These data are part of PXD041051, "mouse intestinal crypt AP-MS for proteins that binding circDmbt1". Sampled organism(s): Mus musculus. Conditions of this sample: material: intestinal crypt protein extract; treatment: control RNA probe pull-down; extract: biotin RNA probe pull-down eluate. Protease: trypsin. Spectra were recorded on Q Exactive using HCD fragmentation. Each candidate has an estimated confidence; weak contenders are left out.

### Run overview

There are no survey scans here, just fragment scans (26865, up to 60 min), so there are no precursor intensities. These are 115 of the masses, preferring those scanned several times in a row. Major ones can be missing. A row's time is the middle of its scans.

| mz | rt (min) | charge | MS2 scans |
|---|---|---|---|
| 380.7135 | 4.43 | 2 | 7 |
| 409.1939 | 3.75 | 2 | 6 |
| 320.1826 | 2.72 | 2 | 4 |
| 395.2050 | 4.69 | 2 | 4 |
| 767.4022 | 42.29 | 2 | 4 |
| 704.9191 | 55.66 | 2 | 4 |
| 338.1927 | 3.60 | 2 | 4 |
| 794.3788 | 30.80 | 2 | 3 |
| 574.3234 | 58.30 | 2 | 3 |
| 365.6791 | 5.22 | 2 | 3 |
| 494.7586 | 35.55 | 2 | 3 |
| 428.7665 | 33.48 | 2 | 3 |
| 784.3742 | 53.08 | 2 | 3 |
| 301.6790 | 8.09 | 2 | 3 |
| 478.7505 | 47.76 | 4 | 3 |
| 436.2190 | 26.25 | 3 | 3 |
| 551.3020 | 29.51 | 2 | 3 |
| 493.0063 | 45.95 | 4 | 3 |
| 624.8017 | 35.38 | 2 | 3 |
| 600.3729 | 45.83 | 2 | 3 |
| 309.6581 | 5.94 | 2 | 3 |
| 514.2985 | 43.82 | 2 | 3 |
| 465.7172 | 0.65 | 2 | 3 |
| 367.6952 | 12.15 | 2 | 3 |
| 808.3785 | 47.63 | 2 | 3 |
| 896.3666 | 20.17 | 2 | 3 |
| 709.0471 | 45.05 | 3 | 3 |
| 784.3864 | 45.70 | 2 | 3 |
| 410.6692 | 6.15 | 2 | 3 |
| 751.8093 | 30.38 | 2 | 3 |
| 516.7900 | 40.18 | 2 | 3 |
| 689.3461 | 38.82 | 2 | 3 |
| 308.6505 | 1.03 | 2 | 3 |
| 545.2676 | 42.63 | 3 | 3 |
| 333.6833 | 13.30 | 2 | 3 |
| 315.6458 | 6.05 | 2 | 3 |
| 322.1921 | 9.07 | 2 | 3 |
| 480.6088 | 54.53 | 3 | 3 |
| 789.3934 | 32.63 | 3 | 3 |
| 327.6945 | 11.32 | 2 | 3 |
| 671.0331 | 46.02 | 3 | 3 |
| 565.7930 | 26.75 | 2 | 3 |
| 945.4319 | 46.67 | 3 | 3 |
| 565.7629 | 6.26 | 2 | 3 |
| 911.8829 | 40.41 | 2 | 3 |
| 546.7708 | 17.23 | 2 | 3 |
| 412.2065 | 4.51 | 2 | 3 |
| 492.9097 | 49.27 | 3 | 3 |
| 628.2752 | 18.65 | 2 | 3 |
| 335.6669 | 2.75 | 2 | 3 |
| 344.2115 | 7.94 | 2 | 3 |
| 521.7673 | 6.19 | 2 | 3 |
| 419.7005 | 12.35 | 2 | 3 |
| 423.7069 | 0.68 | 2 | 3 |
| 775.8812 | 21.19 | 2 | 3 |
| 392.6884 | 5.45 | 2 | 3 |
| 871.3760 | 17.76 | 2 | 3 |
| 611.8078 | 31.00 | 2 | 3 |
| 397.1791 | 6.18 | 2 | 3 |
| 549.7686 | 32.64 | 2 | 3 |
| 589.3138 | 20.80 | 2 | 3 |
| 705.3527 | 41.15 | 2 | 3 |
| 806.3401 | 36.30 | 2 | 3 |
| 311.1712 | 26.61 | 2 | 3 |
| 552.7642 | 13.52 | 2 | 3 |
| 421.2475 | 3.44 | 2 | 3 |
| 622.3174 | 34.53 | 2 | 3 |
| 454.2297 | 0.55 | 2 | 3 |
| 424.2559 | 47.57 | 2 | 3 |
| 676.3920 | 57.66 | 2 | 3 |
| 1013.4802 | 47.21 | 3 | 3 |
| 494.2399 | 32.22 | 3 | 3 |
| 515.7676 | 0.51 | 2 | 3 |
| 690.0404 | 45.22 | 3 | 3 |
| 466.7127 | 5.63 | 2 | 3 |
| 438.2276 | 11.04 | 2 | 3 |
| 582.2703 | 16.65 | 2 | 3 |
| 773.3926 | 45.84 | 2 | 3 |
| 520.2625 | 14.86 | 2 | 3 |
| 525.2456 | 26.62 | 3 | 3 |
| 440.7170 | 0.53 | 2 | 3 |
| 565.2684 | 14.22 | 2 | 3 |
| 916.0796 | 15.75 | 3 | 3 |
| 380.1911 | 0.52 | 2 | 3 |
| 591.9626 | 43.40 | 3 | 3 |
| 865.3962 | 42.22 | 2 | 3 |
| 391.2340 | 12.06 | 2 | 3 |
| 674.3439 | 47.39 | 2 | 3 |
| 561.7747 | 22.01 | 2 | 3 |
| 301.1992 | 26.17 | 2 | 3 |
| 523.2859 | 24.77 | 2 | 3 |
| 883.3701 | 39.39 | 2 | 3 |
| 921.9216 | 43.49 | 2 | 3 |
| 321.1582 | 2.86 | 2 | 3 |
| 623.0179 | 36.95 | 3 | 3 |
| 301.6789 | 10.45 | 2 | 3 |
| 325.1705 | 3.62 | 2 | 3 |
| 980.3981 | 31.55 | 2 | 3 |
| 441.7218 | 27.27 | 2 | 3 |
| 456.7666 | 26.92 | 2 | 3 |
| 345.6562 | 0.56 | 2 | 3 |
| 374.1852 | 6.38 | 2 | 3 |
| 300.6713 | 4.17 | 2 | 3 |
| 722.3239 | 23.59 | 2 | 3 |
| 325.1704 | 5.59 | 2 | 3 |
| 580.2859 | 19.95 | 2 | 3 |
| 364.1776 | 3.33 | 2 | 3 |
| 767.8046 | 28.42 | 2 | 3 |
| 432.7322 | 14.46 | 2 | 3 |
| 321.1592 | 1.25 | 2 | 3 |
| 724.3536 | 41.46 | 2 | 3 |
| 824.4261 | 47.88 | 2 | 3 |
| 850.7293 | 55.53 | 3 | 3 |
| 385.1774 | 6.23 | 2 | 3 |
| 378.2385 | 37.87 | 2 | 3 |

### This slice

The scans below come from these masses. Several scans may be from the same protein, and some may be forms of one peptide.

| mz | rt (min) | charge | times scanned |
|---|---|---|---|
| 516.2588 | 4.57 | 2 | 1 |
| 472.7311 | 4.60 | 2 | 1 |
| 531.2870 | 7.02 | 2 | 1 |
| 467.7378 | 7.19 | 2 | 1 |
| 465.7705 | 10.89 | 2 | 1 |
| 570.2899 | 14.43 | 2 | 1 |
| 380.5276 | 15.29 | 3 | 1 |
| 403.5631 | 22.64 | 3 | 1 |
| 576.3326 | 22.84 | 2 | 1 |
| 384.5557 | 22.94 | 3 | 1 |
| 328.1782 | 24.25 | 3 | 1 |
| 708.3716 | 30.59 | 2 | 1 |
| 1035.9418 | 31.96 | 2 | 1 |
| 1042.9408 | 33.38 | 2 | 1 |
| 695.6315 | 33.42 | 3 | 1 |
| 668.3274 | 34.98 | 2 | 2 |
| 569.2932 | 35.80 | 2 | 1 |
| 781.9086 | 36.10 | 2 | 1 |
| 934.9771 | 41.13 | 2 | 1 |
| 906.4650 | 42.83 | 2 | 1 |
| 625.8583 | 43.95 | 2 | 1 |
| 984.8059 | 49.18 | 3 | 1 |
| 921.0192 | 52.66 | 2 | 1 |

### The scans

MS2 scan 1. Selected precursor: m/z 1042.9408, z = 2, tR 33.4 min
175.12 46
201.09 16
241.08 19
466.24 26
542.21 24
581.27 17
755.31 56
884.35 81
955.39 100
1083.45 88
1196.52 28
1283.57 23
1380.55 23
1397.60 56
Fragment assignments: 175.12 y1, 201.09 b2, 466.24 y3, 542.21 b5-H2O, 581.27 y4, 755.31 y5, 884.35 y6, 955.39 y7, 1083.45 y8, 1196.52 y9, 1283.57 y10, 1397.60 y11
Peptide candidates:
#1 EAEETQNSLQAEC[Propionamide]DQYR (0.90)
Source protein: Ribosome-binding protein 1 (Rrbp1, Q99PL5)

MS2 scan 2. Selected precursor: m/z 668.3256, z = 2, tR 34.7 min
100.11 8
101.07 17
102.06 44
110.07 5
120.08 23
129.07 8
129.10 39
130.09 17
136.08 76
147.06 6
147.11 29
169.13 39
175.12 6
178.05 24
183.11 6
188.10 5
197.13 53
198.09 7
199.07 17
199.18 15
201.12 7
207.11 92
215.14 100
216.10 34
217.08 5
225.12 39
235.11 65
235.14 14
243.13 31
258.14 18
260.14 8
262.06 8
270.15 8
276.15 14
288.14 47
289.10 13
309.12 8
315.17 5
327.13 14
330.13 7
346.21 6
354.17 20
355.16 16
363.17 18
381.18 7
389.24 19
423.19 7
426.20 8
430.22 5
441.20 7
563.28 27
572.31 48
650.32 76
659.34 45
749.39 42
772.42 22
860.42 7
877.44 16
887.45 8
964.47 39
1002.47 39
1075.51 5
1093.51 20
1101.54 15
Fragment assignments: 101.07 imm(Q), 102.06 a1, 129.10 y1-H2O, 130.09 y1-NH3, 147.11 y1, 215.14 a2, 225.12 b2-H2O, 243.13 b2, 258.14 y2-H2O, 276.15 y2, 354.17 b3-H2O, 389.24 y3, 430.22 y7-H2O++, 441.20 b4-H2O, 563.28 y4, 650.32 y5, 749.39 y6, 860.42 y7-NH3, 877.44 y7, 964.47 y8, 1075.51 y9-H2O, 1093.51 y9
Peptide candidates:
#1 ELESQVSC[Propionamide]LEK (0.90)
Source protein: Ribosome-binding protein 1 (Rrbp1, Q99PL5)

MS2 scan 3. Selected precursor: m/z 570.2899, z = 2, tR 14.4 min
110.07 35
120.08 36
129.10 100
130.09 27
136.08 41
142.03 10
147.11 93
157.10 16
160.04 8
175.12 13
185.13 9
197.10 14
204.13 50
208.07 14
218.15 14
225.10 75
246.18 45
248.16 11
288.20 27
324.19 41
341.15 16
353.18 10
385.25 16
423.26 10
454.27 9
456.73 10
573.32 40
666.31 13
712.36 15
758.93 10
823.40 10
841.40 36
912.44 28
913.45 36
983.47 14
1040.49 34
Fragment assignments: 110.07 imm(H), 129.10 a2, 130.09 y1-NH3, 147.11 y1, 157.10 b2, 454.27 y3, 456.73 y7++, 712.36 y5, 823.40 y6-H2O, 841.40 y6, 912.44 y7, 983.47 y8, 1040.49 y9
Peptide candidates:
#1 VGAAEEELH[Carbamidomethyl]K (0.70)
Source protein: Ribosome-binding protein 1 (Rrbp1, Q99PL5), if the peptide is right

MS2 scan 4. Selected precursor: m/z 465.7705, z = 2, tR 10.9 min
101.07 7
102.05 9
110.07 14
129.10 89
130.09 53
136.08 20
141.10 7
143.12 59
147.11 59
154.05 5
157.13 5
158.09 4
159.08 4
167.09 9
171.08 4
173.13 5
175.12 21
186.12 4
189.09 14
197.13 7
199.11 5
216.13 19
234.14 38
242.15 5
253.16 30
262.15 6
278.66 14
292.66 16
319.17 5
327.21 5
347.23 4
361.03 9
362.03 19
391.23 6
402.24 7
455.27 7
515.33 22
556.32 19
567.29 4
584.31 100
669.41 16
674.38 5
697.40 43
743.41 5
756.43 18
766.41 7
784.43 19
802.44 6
Fragment assignments: 101.07 imm(Q), 102.05 imm(E), 129.10 y1-H2O, 130.09 y1-NH3, 143.12 a1, 147.11 y1, 216.13 y2-H2O, 234.14 y2, 292.66 b4++, 347.23 y3, 455.27 b3, 556.32 a4, 567.29 b4-NH3, 584.31 b4, 669.41 a5, 697.40 b5, 743.41 y6-NH3, 756.43 a6, 766.41 b6-H2O, 784.43 b6
Peptide candidates:
#1 [Carbamidomethyl]-LRQELSK (0.75)
Source protein: Ribosome-binding protein 1 (Rrbp1, Q99PL5) (or a close relative), if the peptide is right

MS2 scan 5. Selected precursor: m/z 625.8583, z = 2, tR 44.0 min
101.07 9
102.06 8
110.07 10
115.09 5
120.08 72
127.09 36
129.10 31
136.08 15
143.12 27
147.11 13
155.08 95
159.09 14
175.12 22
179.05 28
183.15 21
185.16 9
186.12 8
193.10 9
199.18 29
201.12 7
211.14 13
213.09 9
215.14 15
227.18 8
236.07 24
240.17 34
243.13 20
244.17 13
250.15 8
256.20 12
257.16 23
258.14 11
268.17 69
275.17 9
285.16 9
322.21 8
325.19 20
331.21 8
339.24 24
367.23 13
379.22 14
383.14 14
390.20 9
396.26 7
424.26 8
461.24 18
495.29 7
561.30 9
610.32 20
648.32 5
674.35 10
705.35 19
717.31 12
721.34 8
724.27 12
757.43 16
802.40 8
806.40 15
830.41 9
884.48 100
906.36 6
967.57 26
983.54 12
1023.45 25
Fragment assignments: 101.07 imm(Q), 127.09 a2, 129.10 y1-H2O, 147.11 y1, 155.08 b2, 240.17 a3, 250.15 b3-H2O, 257.16 y2-H2O, 258.14 y2-NH3, 268.17 b3, 275.17 y2, 285.16 internal NVA, 325.19 internal PLN, 339.24 a4, 367.23 b4, 390.20 y3, 424.26 internal VPLN, 461.24 y4, 495.29 internal PLNVA, 610.32 internal PLNVAD, 674.35 y6, 884.48 y8
Peptide candidates:
#1 GPIVPLNVADQK (0.99)
Source protein: Solute carrier family 12 member 2 (Slc12a2, P55012)

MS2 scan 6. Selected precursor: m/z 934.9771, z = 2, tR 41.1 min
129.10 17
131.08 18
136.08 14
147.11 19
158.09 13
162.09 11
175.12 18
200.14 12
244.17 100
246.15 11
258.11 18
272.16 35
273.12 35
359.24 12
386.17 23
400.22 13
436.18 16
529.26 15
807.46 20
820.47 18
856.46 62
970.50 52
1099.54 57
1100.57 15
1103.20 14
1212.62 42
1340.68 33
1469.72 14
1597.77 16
Fragment assignments: 131.08 a1, 158.09 y1-NH3, 175.12 y1, 244.17 a2, 246.15 y2, 258.11 internal QE, 272.16 b2, 359.24 y3, 386.17 internal QEQ, 400.22 b3, 529.26 b4, 856.46 y8, 970.50 y9, 1099.54 y10, 1212.62 y11, 1340.68 y12, 1469.72 y13, 1597.77 y14
Peptide candidates:
#1 [Carbamidomethyl]-TLQEQLENGPNTQLAR (0.50)
Source protein: Ribosome-binding protein 1 (Rrbp1, Q99PL5), if the peptide is right

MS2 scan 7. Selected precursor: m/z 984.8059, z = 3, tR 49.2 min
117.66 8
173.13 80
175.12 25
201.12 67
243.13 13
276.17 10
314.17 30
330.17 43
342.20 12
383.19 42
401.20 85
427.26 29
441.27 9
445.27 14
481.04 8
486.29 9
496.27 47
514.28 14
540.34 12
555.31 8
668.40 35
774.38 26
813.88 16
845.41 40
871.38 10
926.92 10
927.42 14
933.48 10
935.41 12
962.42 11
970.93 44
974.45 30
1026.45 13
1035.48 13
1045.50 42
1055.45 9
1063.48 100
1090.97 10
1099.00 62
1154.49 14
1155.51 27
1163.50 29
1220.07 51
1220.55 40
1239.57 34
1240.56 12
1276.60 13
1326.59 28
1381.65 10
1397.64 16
Fragment assignments: 173.13 a2, 175.12 y1, 201.12 b2, 243.13 internal IE, 276.17 y2, 314.17 internal IEA, 330.17 b3, 383.19 b4-H2O, 401.20 b4, 427.26 internal IEAL, 496.27 b5-H2O, 514.28 b5, 774.38 y6, 813.88 y14++, 845.41 y7, 871.38 y15++, 926.92 y16-NH3++, 927.42 y16-NH3++ 13C, 935.41 y16++, 962.42 y17-NH3++, 970.93 y17++, 974.45 y8, 1026.45 y18-NH3++, 1045.50 y9, 1063.48 y19++, 1099.00 y20++, 1154.49 y21-H2O++, 1163.50 y21++, 1220.07 y22++, 1239.57 y10, 1276.60 y23++, 1326.59 y11, 1397.64 y12
Peptide candidates:
#1 SIEALLEAGQAQDTQASH[Carbamidomethyl]AEANQQQTR (0.75)
Source protein: Ribosome-binding protein 1 (Rrbp1, Q99PL5), if the peptide is right

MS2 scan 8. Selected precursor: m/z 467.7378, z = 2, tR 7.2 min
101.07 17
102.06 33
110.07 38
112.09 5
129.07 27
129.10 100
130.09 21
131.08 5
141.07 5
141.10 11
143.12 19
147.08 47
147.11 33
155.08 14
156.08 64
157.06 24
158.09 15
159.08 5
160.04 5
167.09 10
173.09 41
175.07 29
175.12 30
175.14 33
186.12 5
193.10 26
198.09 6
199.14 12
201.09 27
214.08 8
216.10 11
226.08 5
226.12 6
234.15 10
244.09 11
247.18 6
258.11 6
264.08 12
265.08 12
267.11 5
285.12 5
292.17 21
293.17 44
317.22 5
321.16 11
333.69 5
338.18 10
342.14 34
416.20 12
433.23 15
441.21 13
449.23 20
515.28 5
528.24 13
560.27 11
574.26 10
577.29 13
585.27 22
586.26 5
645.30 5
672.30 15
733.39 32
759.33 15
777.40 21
Fragment assignments: 101.07 imm(Q), 102.06 imm(E), 129.10 y1-H2O, 130.09 y1-NH3, 147.11 y1, 173.09 a2, 201.09 b2, 234.15 y2, 258.11 b3, 449.23 y4, 560.27 y5-NH3, 577.29 y5, 733.39 y7
Peptide candidates:
#1 AEGVQSQSK at M+1 (0.99)
Source protein: Ribosome-binding protein 1 (Rrbp1, Q99PL5)

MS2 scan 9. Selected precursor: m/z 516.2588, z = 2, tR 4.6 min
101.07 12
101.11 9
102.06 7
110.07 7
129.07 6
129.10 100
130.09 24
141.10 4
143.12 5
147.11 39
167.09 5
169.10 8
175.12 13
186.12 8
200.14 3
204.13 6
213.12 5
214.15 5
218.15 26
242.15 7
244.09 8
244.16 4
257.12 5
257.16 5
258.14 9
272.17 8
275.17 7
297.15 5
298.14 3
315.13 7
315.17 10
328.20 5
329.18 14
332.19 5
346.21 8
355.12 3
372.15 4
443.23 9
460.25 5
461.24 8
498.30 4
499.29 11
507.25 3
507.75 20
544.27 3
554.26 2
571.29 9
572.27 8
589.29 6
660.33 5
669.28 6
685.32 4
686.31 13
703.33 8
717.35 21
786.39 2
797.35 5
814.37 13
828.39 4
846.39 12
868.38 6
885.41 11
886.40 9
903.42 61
Fragment assignments: 101.07 imm(Q), 101.11 a1, 102.06 imm(E), 129.07 internal GA, 129.10 y1-H2O, 130.09 y1-NH3, 147.11 y1, 169.10 b2-NH3, 186.12 b2, 200.14 y2-H2O, 218.15 y2, 244.09 internal QN[Deamidated], 257.12 internal GAQ, 297.15 b3-H2O, 298.14 b3-NH3, 315.13 internal AQN[Deamidated], 315.17 b3, 328.20 y3-H2O, 329.18 y3-NH3, 346.21 y3, 372.15 internal QN[Deamidated]Q, 443.23 b5, 461.24 y4, 507.25 parent-H2O++, 507.75 parent-NH3++, 554.26 b6-NH3, 571.29 b6, 572.27 y5-NH3, 589.29 y5, 660.33 y6, 669.28 b7-NH3, 686.31 b7, 717.35 y7, 797.35 b8-NH3, 814.37 b8, 828.39 y8-H2O, 846.39 y8, 868.38 b9-NH3, 885.41 b9, 886.40 y9-NH3, 903.42 y9
Peptide candidates:
#1 KGEGAQN[Deamidated]QAK (0.95)
Source protein: Ribosome-binding protein 1 (Rrbp1, Q99PL5)

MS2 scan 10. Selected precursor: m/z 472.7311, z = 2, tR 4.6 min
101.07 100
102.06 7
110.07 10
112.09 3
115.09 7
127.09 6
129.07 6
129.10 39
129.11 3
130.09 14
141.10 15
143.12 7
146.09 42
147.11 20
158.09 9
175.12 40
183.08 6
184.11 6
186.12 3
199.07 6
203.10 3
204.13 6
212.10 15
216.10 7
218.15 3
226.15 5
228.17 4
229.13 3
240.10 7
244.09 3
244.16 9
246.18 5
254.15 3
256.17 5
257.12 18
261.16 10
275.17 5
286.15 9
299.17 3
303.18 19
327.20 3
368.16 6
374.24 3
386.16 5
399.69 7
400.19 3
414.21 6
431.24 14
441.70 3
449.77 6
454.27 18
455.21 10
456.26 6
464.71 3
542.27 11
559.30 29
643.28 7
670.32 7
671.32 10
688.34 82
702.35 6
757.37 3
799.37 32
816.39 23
Fragment assignments: 101.07 a1, 102.06 imm(E), 112.09 imm(R-NH3), 129.07 b1, 129.11 imm(R), 158.09 y1-NH3, 175.12 y1, 229.13 a2, 240.10 b2-NH3, 257.12 b2, 286.15 y2-NH3, 303.18 y2, 368.16 b3-H2O, 386.16 b3, 399.69 y6-H2O++, 400.19 y6-NH3++, 414.21 y3-NH3, 431.24 y3, 542.27 y4-NH3, 559.30 y4, 670.32 y5-H2O, 671.32 y5-NH3, 688.34 y5, 799.37 y6-NH3, 816.39 y6
Peptide candidates:
#1 [Carbamidomethyl]-AQEQQQR (0.85)
Source protein: Ribosome-binding protein 1 (Rrbp1, Q99PL5)

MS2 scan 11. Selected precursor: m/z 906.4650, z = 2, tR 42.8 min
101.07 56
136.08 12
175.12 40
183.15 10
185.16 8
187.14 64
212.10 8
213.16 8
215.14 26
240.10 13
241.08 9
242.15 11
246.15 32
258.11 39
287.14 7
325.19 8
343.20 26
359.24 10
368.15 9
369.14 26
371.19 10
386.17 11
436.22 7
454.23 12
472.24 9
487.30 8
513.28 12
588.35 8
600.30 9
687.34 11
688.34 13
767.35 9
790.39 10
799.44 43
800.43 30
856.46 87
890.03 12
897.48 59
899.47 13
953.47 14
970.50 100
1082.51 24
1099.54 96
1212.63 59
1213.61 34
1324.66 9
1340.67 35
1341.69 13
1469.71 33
Fragment assignments: 101.07 imm(Q), 175.12 y1, 187.14 a2, 212.10 internal PN, 215.14 b2, 240.10 internal QE-H2O, 242.15 internal LQ, 246.15 y2, 258.11 internal QE, 325.19 b3-H2O, 343.20 b3, 359.24 y3, 368.15 internal QEQ-H2O, 371.19 internal LQE, 386.17 internal QEQ, 454.23 b4-H2O, 472.24 b4, 487.30 y4, 588.35 y5, 600.30 b5, 790.39 y14-H2O++, 799.44 y7, 856.46 y8, 953.47 y9-NH3, 970.50 y9, 1082.51 y10-NH3, 1099.54 y10, 1212.63 y11, 1340.67 y12, 1469.71 y13
Peptide candidates:
#1 TLQEQLENGPNTQLAR (0.99)
Source protein: Ribosome-binding protein 1 (Rrbp1, Q99PL5)

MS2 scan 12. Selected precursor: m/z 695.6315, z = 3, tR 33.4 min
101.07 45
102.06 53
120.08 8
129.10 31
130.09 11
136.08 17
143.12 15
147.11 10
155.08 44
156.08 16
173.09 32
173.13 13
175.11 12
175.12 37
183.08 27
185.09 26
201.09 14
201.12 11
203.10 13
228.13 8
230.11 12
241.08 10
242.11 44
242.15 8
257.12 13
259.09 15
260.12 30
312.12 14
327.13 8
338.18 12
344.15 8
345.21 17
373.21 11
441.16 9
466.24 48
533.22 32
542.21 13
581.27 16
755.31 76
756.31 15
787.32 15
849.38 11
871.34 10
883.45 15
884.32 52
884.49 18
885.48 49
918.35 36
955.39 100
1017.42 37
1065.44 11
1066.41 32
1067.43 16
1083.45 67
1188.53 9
Same neutral mass as scan 1, in a different charge state and at about the same time. The peaks in common include scan 1's b2, y1, y3, y4, y5, y7 and y8.
Fragment assignments: 101.07 imm(Q), 102.06 a1, 136.08 imm(Y), 173.09 a2, 173.13 internal SL-CO, 175.12 y1, 183.08 b2-H2O, 201.09 b2, 201.12 internal SL, 230.11 internal TQ, 241.08 internal EE-H2O, 242.15 internal LQ, 259.09 internal EE, 312.12 b3-H2O, 338.18 y2, 441.16 b4-H2O, 466.24 y3, 533.22 y8-H2O++, 542.21 b5-H2O, 581.27 y4, 755.31 y5, 871.34 b8-H2O, 955.39 y7, 1065.44 y8-H2O, 1066.41 y8-NH3, 1083.45 y8
Peptide candidates:
#1 EAEETQNSLQAEC[Propionamide]DQYR (0.90)
Source protein: Ribosome-binding protein 1 (Rrbp1, Q99PL5)

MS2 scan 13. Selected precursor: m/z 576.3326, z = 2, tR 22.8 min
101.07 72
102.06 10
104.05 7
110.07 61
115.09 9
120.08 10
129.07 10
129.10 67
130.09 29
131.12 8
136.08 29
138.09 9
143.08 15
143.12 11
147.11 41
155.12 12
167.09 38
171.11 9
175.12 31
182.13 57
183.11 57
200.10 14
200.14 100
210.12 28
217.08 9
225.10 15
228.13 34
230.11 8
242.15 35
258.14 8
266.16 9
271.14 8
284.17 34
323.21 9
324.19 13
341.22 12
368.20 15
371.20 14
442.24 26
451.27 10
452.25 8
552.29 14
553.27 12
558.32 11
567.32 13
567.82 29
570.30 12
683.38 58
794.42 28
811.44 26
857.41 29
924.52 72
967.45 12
Fragment assignments: 101.07 a1, 110.07 imm(H), 129.10 y1-H2O, 130.09 y1-NH3, 147.11 y1, 200.10 internal QA, 200.14 a2, 210.12 b2-H2O, 225.10 internal SH, 228.13 b2, 242.15 internal LQ, 266.16 y2-H2O, 284.17 y2, 323.21 b3-H2O, 324.19 b3-NH3, 341.22 b3, 371.20 y3, 442.24 y4, 451.27 b4-H2O, 452.25 b4-NH3, 552.29 y5-H2O, 553.27 y5-NH3, 567.32 parent-H2O++, 570.30 y5, 683.38 y6, 794.42 y7-NH3, 811.44 y7, 924.52 y8
Peptide candidates:
#1 QVLQLQASHK (0.99)
Source protein: Ribosome-binding protein 1 (Rrbp1, Q99PL5)

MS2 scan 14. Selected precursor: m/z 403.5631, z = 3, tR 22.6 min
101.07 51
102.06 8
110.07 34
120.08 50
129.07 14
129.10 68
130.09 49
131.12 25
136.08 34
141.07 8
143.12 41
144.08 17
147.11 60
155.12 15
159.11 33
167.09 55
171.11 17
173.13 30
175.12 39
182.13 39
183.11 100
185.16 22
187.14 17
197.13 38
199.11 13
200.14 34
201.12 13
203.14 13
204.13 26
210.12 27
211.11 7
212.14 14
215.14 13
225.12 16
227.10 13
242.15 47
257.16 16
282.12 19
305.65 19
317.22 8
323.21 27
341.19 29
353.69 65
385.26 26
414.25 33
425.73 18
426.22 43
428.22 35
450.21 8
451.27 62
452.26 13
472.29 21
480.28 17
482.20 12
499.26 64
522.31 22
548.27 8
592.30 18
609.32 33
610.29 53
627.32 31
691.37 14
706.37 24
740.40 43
Relative to scan 13, the neutral mass is about 57.02 Da heavier. Recurring here: scan 13's y1. Shifted by that mass: scan 13's y3 to 428.22, y4 to 499.26, y5 to 627.32, y6 to 740.40.
Fragment assignments: 101.07 a1, 110.07 imm(H), 129.10 y1-H2O, 130.09 y1-NH3, 147.11 y1, 200.14 a2, 210.12 b2-H2O, 211.11 b2-NH3, 305.65 y5-NH3++, 425.73 y7-H2O++, 426.22 y7-NH3++, 428.22 y3, 451.27 b4-H2O, 499.26 y4, 610.29 y5-NH3, 627.32 y5, 740.40 y6
Peptide candidates:
#1 QVLQLQASH[Carbamidomethyl]K (0.75)
Source protein: Ribosome-binding protein 1 (Rrbp1, Q99PL5), if the peptide is right

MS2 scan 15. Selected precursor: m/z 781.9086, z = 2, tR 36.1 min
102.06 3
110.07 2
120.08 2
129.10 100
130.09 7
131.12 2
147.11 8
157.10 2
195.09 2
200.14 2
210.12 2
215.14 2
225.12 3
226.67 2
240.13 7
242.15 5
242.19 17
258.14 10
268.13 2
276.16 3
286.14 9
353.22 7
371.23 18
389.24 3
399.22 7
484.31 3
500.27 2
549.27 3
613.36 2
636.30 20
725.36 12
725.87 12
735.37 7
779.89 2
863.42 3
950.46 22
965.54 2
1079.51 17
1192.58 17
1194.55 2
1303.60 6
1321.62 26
Compared with scan 2, this peptide measures about 227.17 Da heavier. Shared peaks include that scan's y1, y2 and y3.
Fragment assignments: 102.06 imm(E), 129.10 y1-H2O, 130.09 y1-NH3, 147.11 y1, 242.19 b2, 258.14 y2-H2O, 276.16 y2, 353.22 b3-H2O, 371.23 b3, 389.24 y3, 484.31 b4, 500.27 internal KELE, 549.27 y4, 613.36 b5, 636.30 y5, 725.36 y12++, 725.87 y12++ 13C, 735.37 y6, 863.42 y7, 950.46 y8, 1079.51 y9, 1192.58 y10, 1321.62 y11
Peptide candidates:
#1 LKELESQVSC[Carbamidomethyl]LEK (0.99)
Source protein: Ribosome-binding protein 1 (Rrbp1, Q99PL5)

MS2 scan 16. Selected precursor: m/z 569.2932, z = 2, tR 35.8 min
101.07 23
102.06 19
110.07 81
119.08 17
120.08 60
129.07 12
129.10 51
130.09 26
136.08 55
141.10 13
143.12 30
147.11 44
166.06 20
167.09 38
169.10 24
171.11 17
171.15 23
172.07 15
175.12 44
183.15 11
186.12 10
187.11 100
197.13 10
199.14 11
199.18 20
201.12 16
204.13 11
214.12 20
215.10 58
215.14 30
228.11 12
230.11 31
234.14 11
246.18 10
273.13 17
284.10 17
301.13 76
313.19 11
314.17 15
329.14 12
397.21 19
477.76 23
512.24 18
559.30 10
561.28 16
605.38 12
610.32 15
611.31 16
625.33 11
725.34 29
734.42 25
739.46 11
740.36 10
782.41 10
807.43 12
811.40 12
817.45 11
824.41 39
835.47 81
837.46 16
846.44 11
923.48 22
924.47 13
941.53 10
Fragment assignments: 129.10 y1-H2O, 130.09 y1-NH3, 136.08 imm(Y), 147.11 y1, 187.11 a2, 215.10 b2, 234.14 y2, 313.19 internal VVN, 314.17 b3, 329.14 internal NVD, 397.21 y3, 512.24 y4, 611.31 y5, 725.34 y6, 824.41 y7, 923.48 y8
Peptide candidates:
#1 DVVVNVDYSK (0.99)
Source protein: Solute carrier family 12 member 2 (Slc12a2, P55012)

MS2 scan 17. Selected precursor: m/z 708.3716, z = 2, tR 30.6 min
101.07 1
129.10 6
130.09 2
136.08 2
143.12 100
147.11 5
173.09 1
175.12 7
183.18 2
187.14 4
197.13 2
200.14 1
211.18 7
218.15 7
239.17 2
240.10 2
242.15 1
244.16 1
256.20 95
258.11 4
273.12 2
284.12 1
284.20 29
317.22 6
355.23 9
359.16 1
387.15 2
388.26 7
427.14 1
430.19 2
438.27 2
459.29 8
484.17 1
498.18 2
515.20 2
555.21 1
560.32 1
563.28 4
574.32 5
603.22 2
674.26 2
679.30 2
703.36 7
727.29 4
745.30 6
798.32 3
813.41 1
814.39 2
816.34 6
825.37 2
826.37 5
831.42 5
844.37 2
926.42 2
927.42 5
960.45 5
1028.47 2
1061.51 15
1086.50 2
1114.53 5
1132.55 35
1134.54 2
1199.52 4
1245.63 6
Fragment assignments: 101.07 imm(Q), 129.10 y1-H2O, 130.09 y1-NH3, 143.12 a1, 147.11 y1, 173.09 internal AT, 200.14 y2-H2O, 218.15 y2, 240.10 internal EQ-H2O, 242.15 internal AAV, 256.20 a2, 258.11 internal EQ, 284.20 b2, 317.22 y3, 355.23 b3, 359.16 internal TEQ, 387.15 internal EQE, 388.26 y4, 430.19 internal ATEQ, 438.27 b4-H2O, 459.29 y5, 574.32 y6, 703.36 y7, 813.41 y8-H2O, 814.39 y8-NH3, 831.42 y8, 960.45 y9, 1028.47 b9, 1061.51 y10, 1114.53 y11-H2O, 1132.55 y11, 1245.63 y12
Peptide candidates:
#1 [Carbamidomethyl]-LLATEQEDAAVAK (0.75)
Source protein: Ribosome-binding protein 1 (Rrbp1, Q99PL5), if the peptide is right

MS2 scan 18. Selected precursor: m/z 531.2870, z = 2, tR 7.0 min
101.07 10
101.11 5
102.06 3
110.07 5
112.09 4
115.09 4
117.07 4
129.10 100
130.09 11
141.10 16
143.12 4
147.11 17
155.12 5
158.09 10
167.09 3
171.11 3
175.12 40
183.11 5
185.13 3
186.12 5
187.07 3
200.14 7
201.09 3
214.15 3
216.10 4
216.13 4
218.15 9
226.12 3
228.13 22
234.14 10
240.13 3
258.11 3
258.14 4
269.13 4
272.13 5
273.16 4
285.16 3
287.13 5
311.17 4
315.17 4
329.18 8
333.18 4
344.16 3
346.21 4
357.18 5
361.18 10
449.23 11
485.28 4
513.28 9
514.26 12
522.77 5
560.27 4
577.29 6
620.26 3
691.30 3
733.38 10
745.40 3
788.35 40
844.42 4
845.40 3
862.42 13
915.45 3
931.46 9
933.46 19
Fragment assignments: 101.07 imm(Q), 101.11 a1, 102.06 imm(E), 129.10 y1-H2O, 130.09 y1-NH3, 147.11 y1, 183.11 b2-NH3, 200.14 b2, 216.13 y2-H2O, 234.14 y2, 258.11 internal AEG, 285.16 internal GVQ, 311.17 b3-H2O, 315.17 internal VQS, 329.18 b3, 344.16 internal QSQ, 357.18 internal AEGV, 449.23 y4, 522.77 parent-NH3++, 560.27 y5-NH3, 577.29 y5, 733.38 y7, 844.42 y8-H2O, 845.40 y8-NH3, 862.42 y8, 915.45 b9, 933.46 y9
Peptide candidates:
#1 KAEGVQSQSK (0.90)
Source protein: Ribosome-binding protein 1 (Rrbp1, Q99PL5)

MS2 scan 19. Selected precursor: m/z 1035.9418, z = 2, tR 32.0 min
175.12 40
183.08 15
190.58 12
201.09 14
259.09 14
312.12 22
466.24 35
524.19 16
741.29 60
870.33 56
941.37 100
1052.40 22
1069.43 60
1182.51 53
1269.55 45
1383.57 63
Against scan 1, this peptide measures about 14.00 Da lighter. Recurring here: that scan's b2, y1 and y3. Shifted by that mass: scan 1's y6 to 870.33, y7 to 941.37, y8 to 1069.43, y9 to 1182.51, y10 to 1269.55.
Fragment assignments: 175.12 y1, 183.08 b2-H2O, 201.09 b2, 259.09 internal EE, 312.12 b3-H2O, 466.24 y3, 741.29 y5, 870.33 y6, 941.37 y7, 1052.40 y8-NH3, 1069.43 y8, 1182.51 y9, 1269.55 y10, 1383.57 y11
Peptide candidates:
#1 EAEETQNSLQAEC[Carbamidomethyl]DQYR (0.99)
Source protein: Ribosome-binding protein 1 (Rrbp1, Q99PL5)

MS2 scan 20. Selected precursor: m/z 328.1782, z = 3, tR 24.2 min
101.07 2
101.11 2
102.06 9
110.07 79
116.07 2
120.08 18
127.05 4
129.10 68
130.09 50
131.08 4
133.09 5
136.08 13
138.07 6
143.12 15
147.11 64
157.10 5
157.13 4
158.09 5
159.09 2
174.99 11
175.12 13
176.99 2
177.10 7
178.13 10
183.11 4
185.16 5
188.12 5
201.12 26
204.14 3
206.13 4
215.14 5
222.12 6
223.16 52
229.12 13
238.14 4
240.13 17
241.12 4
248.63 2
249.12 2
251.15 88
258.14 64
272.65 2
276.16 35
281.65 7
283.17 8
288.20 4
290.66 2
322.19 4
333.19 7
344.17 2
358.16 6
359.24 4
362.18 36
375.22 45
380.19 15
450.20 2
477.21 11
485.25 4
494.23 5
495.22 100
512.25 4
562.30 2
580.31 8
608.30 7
Fragment assignments: 101.11 imm(K), 102.06 imm(E), 110.07 imm(H), 129.10 y1-H2O, 130.09 y1-NH3, 147.11 y1, 188.12 y3++, 201.12 internal DI-CO, 223.16 a2, 229.12 internal DI, 251.15 b2, 258.14 y2-H2O, 276.16 y2, 358.16 internal LED, 362.18 b3-H2O, 375.22 y3, 380.19 b3, 477.21 b4-H2O, 495.22 b4, 580.31 a5, 608.30 b5
Peptide candidates:
#1 HLEDIVEK (0.99)
Source protein: Ribosome-binding protein 1 (Rrbp1, Q99PL5)

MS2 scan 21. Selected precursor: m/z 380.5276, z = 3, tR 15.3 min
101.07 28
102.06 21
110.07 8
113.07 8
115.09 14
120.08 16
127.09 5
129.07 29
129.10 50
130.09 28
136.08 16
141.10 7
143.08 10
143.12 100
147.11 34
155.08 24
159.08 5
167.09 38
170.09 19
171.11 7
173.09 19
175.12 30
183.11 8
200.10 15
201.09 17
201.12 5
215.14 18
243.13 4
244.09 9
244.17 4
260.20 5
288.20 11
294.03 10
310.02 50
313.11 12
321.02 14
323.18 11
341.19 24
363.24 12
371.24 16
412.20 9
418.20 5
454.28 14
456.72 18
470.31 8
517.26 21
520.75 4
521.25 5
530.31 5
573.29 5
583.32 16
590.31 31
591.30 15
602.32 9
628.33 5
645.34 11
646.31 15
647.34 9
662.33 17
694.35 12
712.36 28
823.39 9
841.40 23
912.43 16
Fragment assignments: 102.06 imm(E), 110.07 imm(H), 129.10 a2, 130.09 y1-NH3, 147.11 y1, 200.10 internal GAA, 323.18 y2-H2O, 341.19 y2, 412.20 y6-H2O++, 454.28 y3, 456.72 y7++, 520.75 y9++, 521.25 y9++ 13C, 583.32 y4, 694.35 y5-H2O, 712.36 y5, 823.39 y6-H2O, 841.40 y6, 912.43 y7
Peptide candidates:
#1 VGAAEEELH[Carbamidomethyl]K (0.90)
Source protein: Ribosome-binding protein 1 (Rrbp1, Q99PL5)

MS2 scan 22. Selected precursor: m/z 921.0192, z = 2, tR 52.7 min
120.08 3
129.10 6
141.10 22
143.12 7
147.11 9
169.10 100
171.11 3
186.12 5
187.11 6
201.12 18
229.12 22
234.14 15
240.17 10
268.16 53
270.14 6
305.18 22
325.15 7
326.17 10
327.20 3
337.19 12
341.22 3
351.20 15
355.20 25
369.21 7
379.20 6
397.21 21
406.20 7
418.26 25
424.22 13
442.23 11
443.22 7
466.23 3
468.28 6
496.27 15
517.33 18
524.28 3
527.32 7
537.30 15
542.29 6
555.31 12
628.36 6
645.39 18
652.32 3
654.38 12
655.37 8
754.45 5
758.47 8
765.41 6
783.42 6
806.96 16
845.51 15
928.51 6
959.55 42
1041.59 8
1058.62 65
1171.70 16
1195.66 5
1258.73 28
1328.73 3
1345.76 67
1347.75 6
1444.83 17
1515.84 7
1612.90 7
Fragment assignments: 129.10 y1-H2O, 141.10 internal PA-CO, 143.12 internal AV-CO, 147.11 y1, 169.10 internal PA, 171.11 internal AV, 187.11 internal VS, 201.12 a2, 229.12 b2, 234.14 y2, 268.16 internal PAV, 305.18 y3, 326.17 b3, 327.20 internal IVN, 341.22 internal IQV, 355.20 internal PAVS, 369.21 a4, 379.20 b4-H2O, 397.21 b4, 418.26 y4, 442.23 internal PAVSS, 443.22 internal NSIQ, 468.28 a5, 496.27 b5, 517.33 y5, 555.31 internal PAVSSI, 628.36 y6-NH3, 645.39 y6, 652.32 b7-H2O, 758.47 y7, 765.41 b8-H2O, 783.42 b8, 806.96 y16++, 845.51 y8, 959.55 y9, 1041.59 y10-NH3, 1058.62 y10, 1171.70 y11, 1258.73 y12, 1328.73 y13-NH3, 1345.76 y13, 1444.83 y14
Peptide candidates:
#1 VEPAVSSIVNSIQVLASK (0.99)
Source protein: Ribosome-binding protein 1 (Rrbp1, Q99PL5)

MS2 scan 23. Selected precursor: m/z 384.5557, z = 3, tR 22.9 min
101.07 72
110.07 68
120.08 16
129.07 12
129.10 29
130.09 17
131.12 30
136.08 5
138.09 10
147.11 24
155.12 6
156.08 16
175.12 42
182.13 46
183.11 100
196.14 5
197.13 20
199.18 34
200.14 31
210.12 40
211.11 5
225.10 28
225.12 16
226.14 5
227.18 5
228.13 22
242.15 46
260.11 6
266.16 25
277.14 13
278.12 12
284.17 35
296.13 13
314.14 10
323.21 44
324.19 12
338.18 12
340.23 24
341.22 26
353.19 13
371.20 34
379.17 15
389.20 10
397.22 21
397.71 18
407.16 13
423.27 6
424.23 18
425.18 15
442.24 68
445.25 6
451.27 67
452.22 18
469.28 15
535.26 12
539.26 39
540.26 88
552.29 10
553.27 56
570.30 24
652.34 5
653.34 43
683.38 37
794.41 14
The same neutral mass as scan 13, in a different charge state and at about the same time. Shared peaks include that scan's b2, b3, y1, y2, y3, y4, y5 and y6.
Fragment assignments: 101.07 a1, 110.07 imm(H), 129.10 y1-H2O, 130.09 y1-NH3, 147.11 y1, 200.14 a2, 210.12 b2-H2O, 211.11 b2-NH3, 225.10 internal SH, 228.13 b2, 242.15 internal LQ, 266.16 y2-H2O, 277.14 y5-NH3++, 278.12 internal ASH-H2O, 284.17 y2, 296.13 internal ASH, 323.21 b3-H2O, 324.19 b3-NH3, 341.22 b3, 371.20 y3, 397.22 y7-H2O++, 397.71 y7-NH3++, 424.23 y4-H2O, 442.24 y4, 451.27 b4-H2O, 469.28 b4, 552.29 y5-H2O, 553.27 y5-NH3, 570.30 y5, 683.38 y6, 794.41 y7-NH3
Peptide candidates:
#1 QVLQLQASHK (0.99)
Source protein: Ribosome-binding protein 1 (Rrbp1, Q99PL5)

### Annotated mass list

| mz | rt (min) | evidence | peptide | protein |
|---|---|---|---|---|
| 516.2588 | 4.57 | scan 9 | KGEGAQN[Deamidated]QAK | Rrbp1 |
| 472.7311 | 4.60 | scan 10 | [Carbamidomethyl]-AQEQQQR | Rrbp1 |
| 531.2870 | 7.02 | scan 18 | KAEGVQSQSK | Rrbp1 |
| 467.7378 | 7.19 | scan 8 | AEGVQSQSK at M+1 | Rrbp1 |
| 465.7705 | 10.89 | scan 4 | [Carbamidomethyl]-LRQELSK (uncertain) | Rrbp1 (or a close relative), if the peptide is right |
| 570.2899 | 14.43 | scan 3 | VGAAEEELH[Carbamidomethyl]K (uncertain) | Rrbp1, if the peptide is right |
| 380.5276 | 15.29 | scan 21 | VGAAEEELH[Carbamidomethyl]K | Rrbp1 |
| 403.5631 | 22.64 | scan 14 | QVLQLQASH[Carbamidomethyl]K (uncertain) | Rrbp1, if the peptide is right |
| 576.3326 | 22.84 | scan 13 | QVLQLQASHK | Rrbp1 |
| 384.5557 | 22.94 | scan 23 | QVLQLQASHK | Rrbp1 |
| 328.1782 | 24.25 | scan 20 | HLEDIVEK | Rrbp1 |
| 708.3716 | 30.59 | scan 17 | [Carbamidomethyl]-LLATEQEDAAVAK (uncertain) | Rrbp1, if the peptide is right |
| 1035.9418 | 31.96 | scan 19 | EAEETQNSLQAEC[Carbamidomethyl]DQYR | Rrbp1 |
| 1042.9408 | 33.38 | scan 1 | EAEETQNSLQAEC[Propionamide]DQYR | Rrbp1 |
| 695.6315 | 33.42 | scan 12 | EAEETQNSLQAEC[Propionamide]DQYR | Rrbp1 |
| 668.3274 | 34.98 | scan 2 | ELESQVSC[Propionamide]LEK | Rrbp1 |
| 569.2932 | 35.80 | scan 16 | DVVVNVDYSK | Slc12a2 |
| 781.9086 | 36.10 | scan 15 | LKELESQVSC[Carbamidomethyl]LEK | Rrbp1 |
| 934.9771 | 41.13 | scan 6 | [Carbamidomethyl]-TLQEQLENGPNTQLAR (uncertain) | Rrbp1, if the peptide is right |
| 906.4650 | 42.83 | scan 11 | TLQEQLENGPNTQLAR | Rrbp1 |
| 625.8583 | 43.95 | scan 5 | GPIVPLNVADQK | Slc12a2 |
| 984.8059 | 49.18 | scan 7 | SIEALLEAGQAQDTQASH[Carbamidomethyl]AEANQQQTR (uncertain) | Rrbp1, if the peptide is right |
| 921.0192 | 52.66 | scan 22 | VEPAVSSIVNSIQVLASK | Rrbp1 |

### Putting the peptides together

- Scans 1, 2, 8, 9, 10, 11, 12, 13, 15, 18, 19, 20, 21, 22 and 23: 12 peptides of Ribosome-binding protein 1 (Rrbp1, Q99PL5). These scans cover residues 149-166, 220-229, 702-711, 985-1000, 1068-1077, 1111-1117, 1189-1201, 1315-1331, 1359-1368 and 1375-1382 of its 1605 residues. Scans 3, 4, 6, 7, 14 and 17 may belong here too.
- Scans 5 and 16: 2 peptides of Solute carrier family 12 member 2 (Slc12a2, P55012). These scans cover residues 942-951 and 989-1000 of its 1205 residues.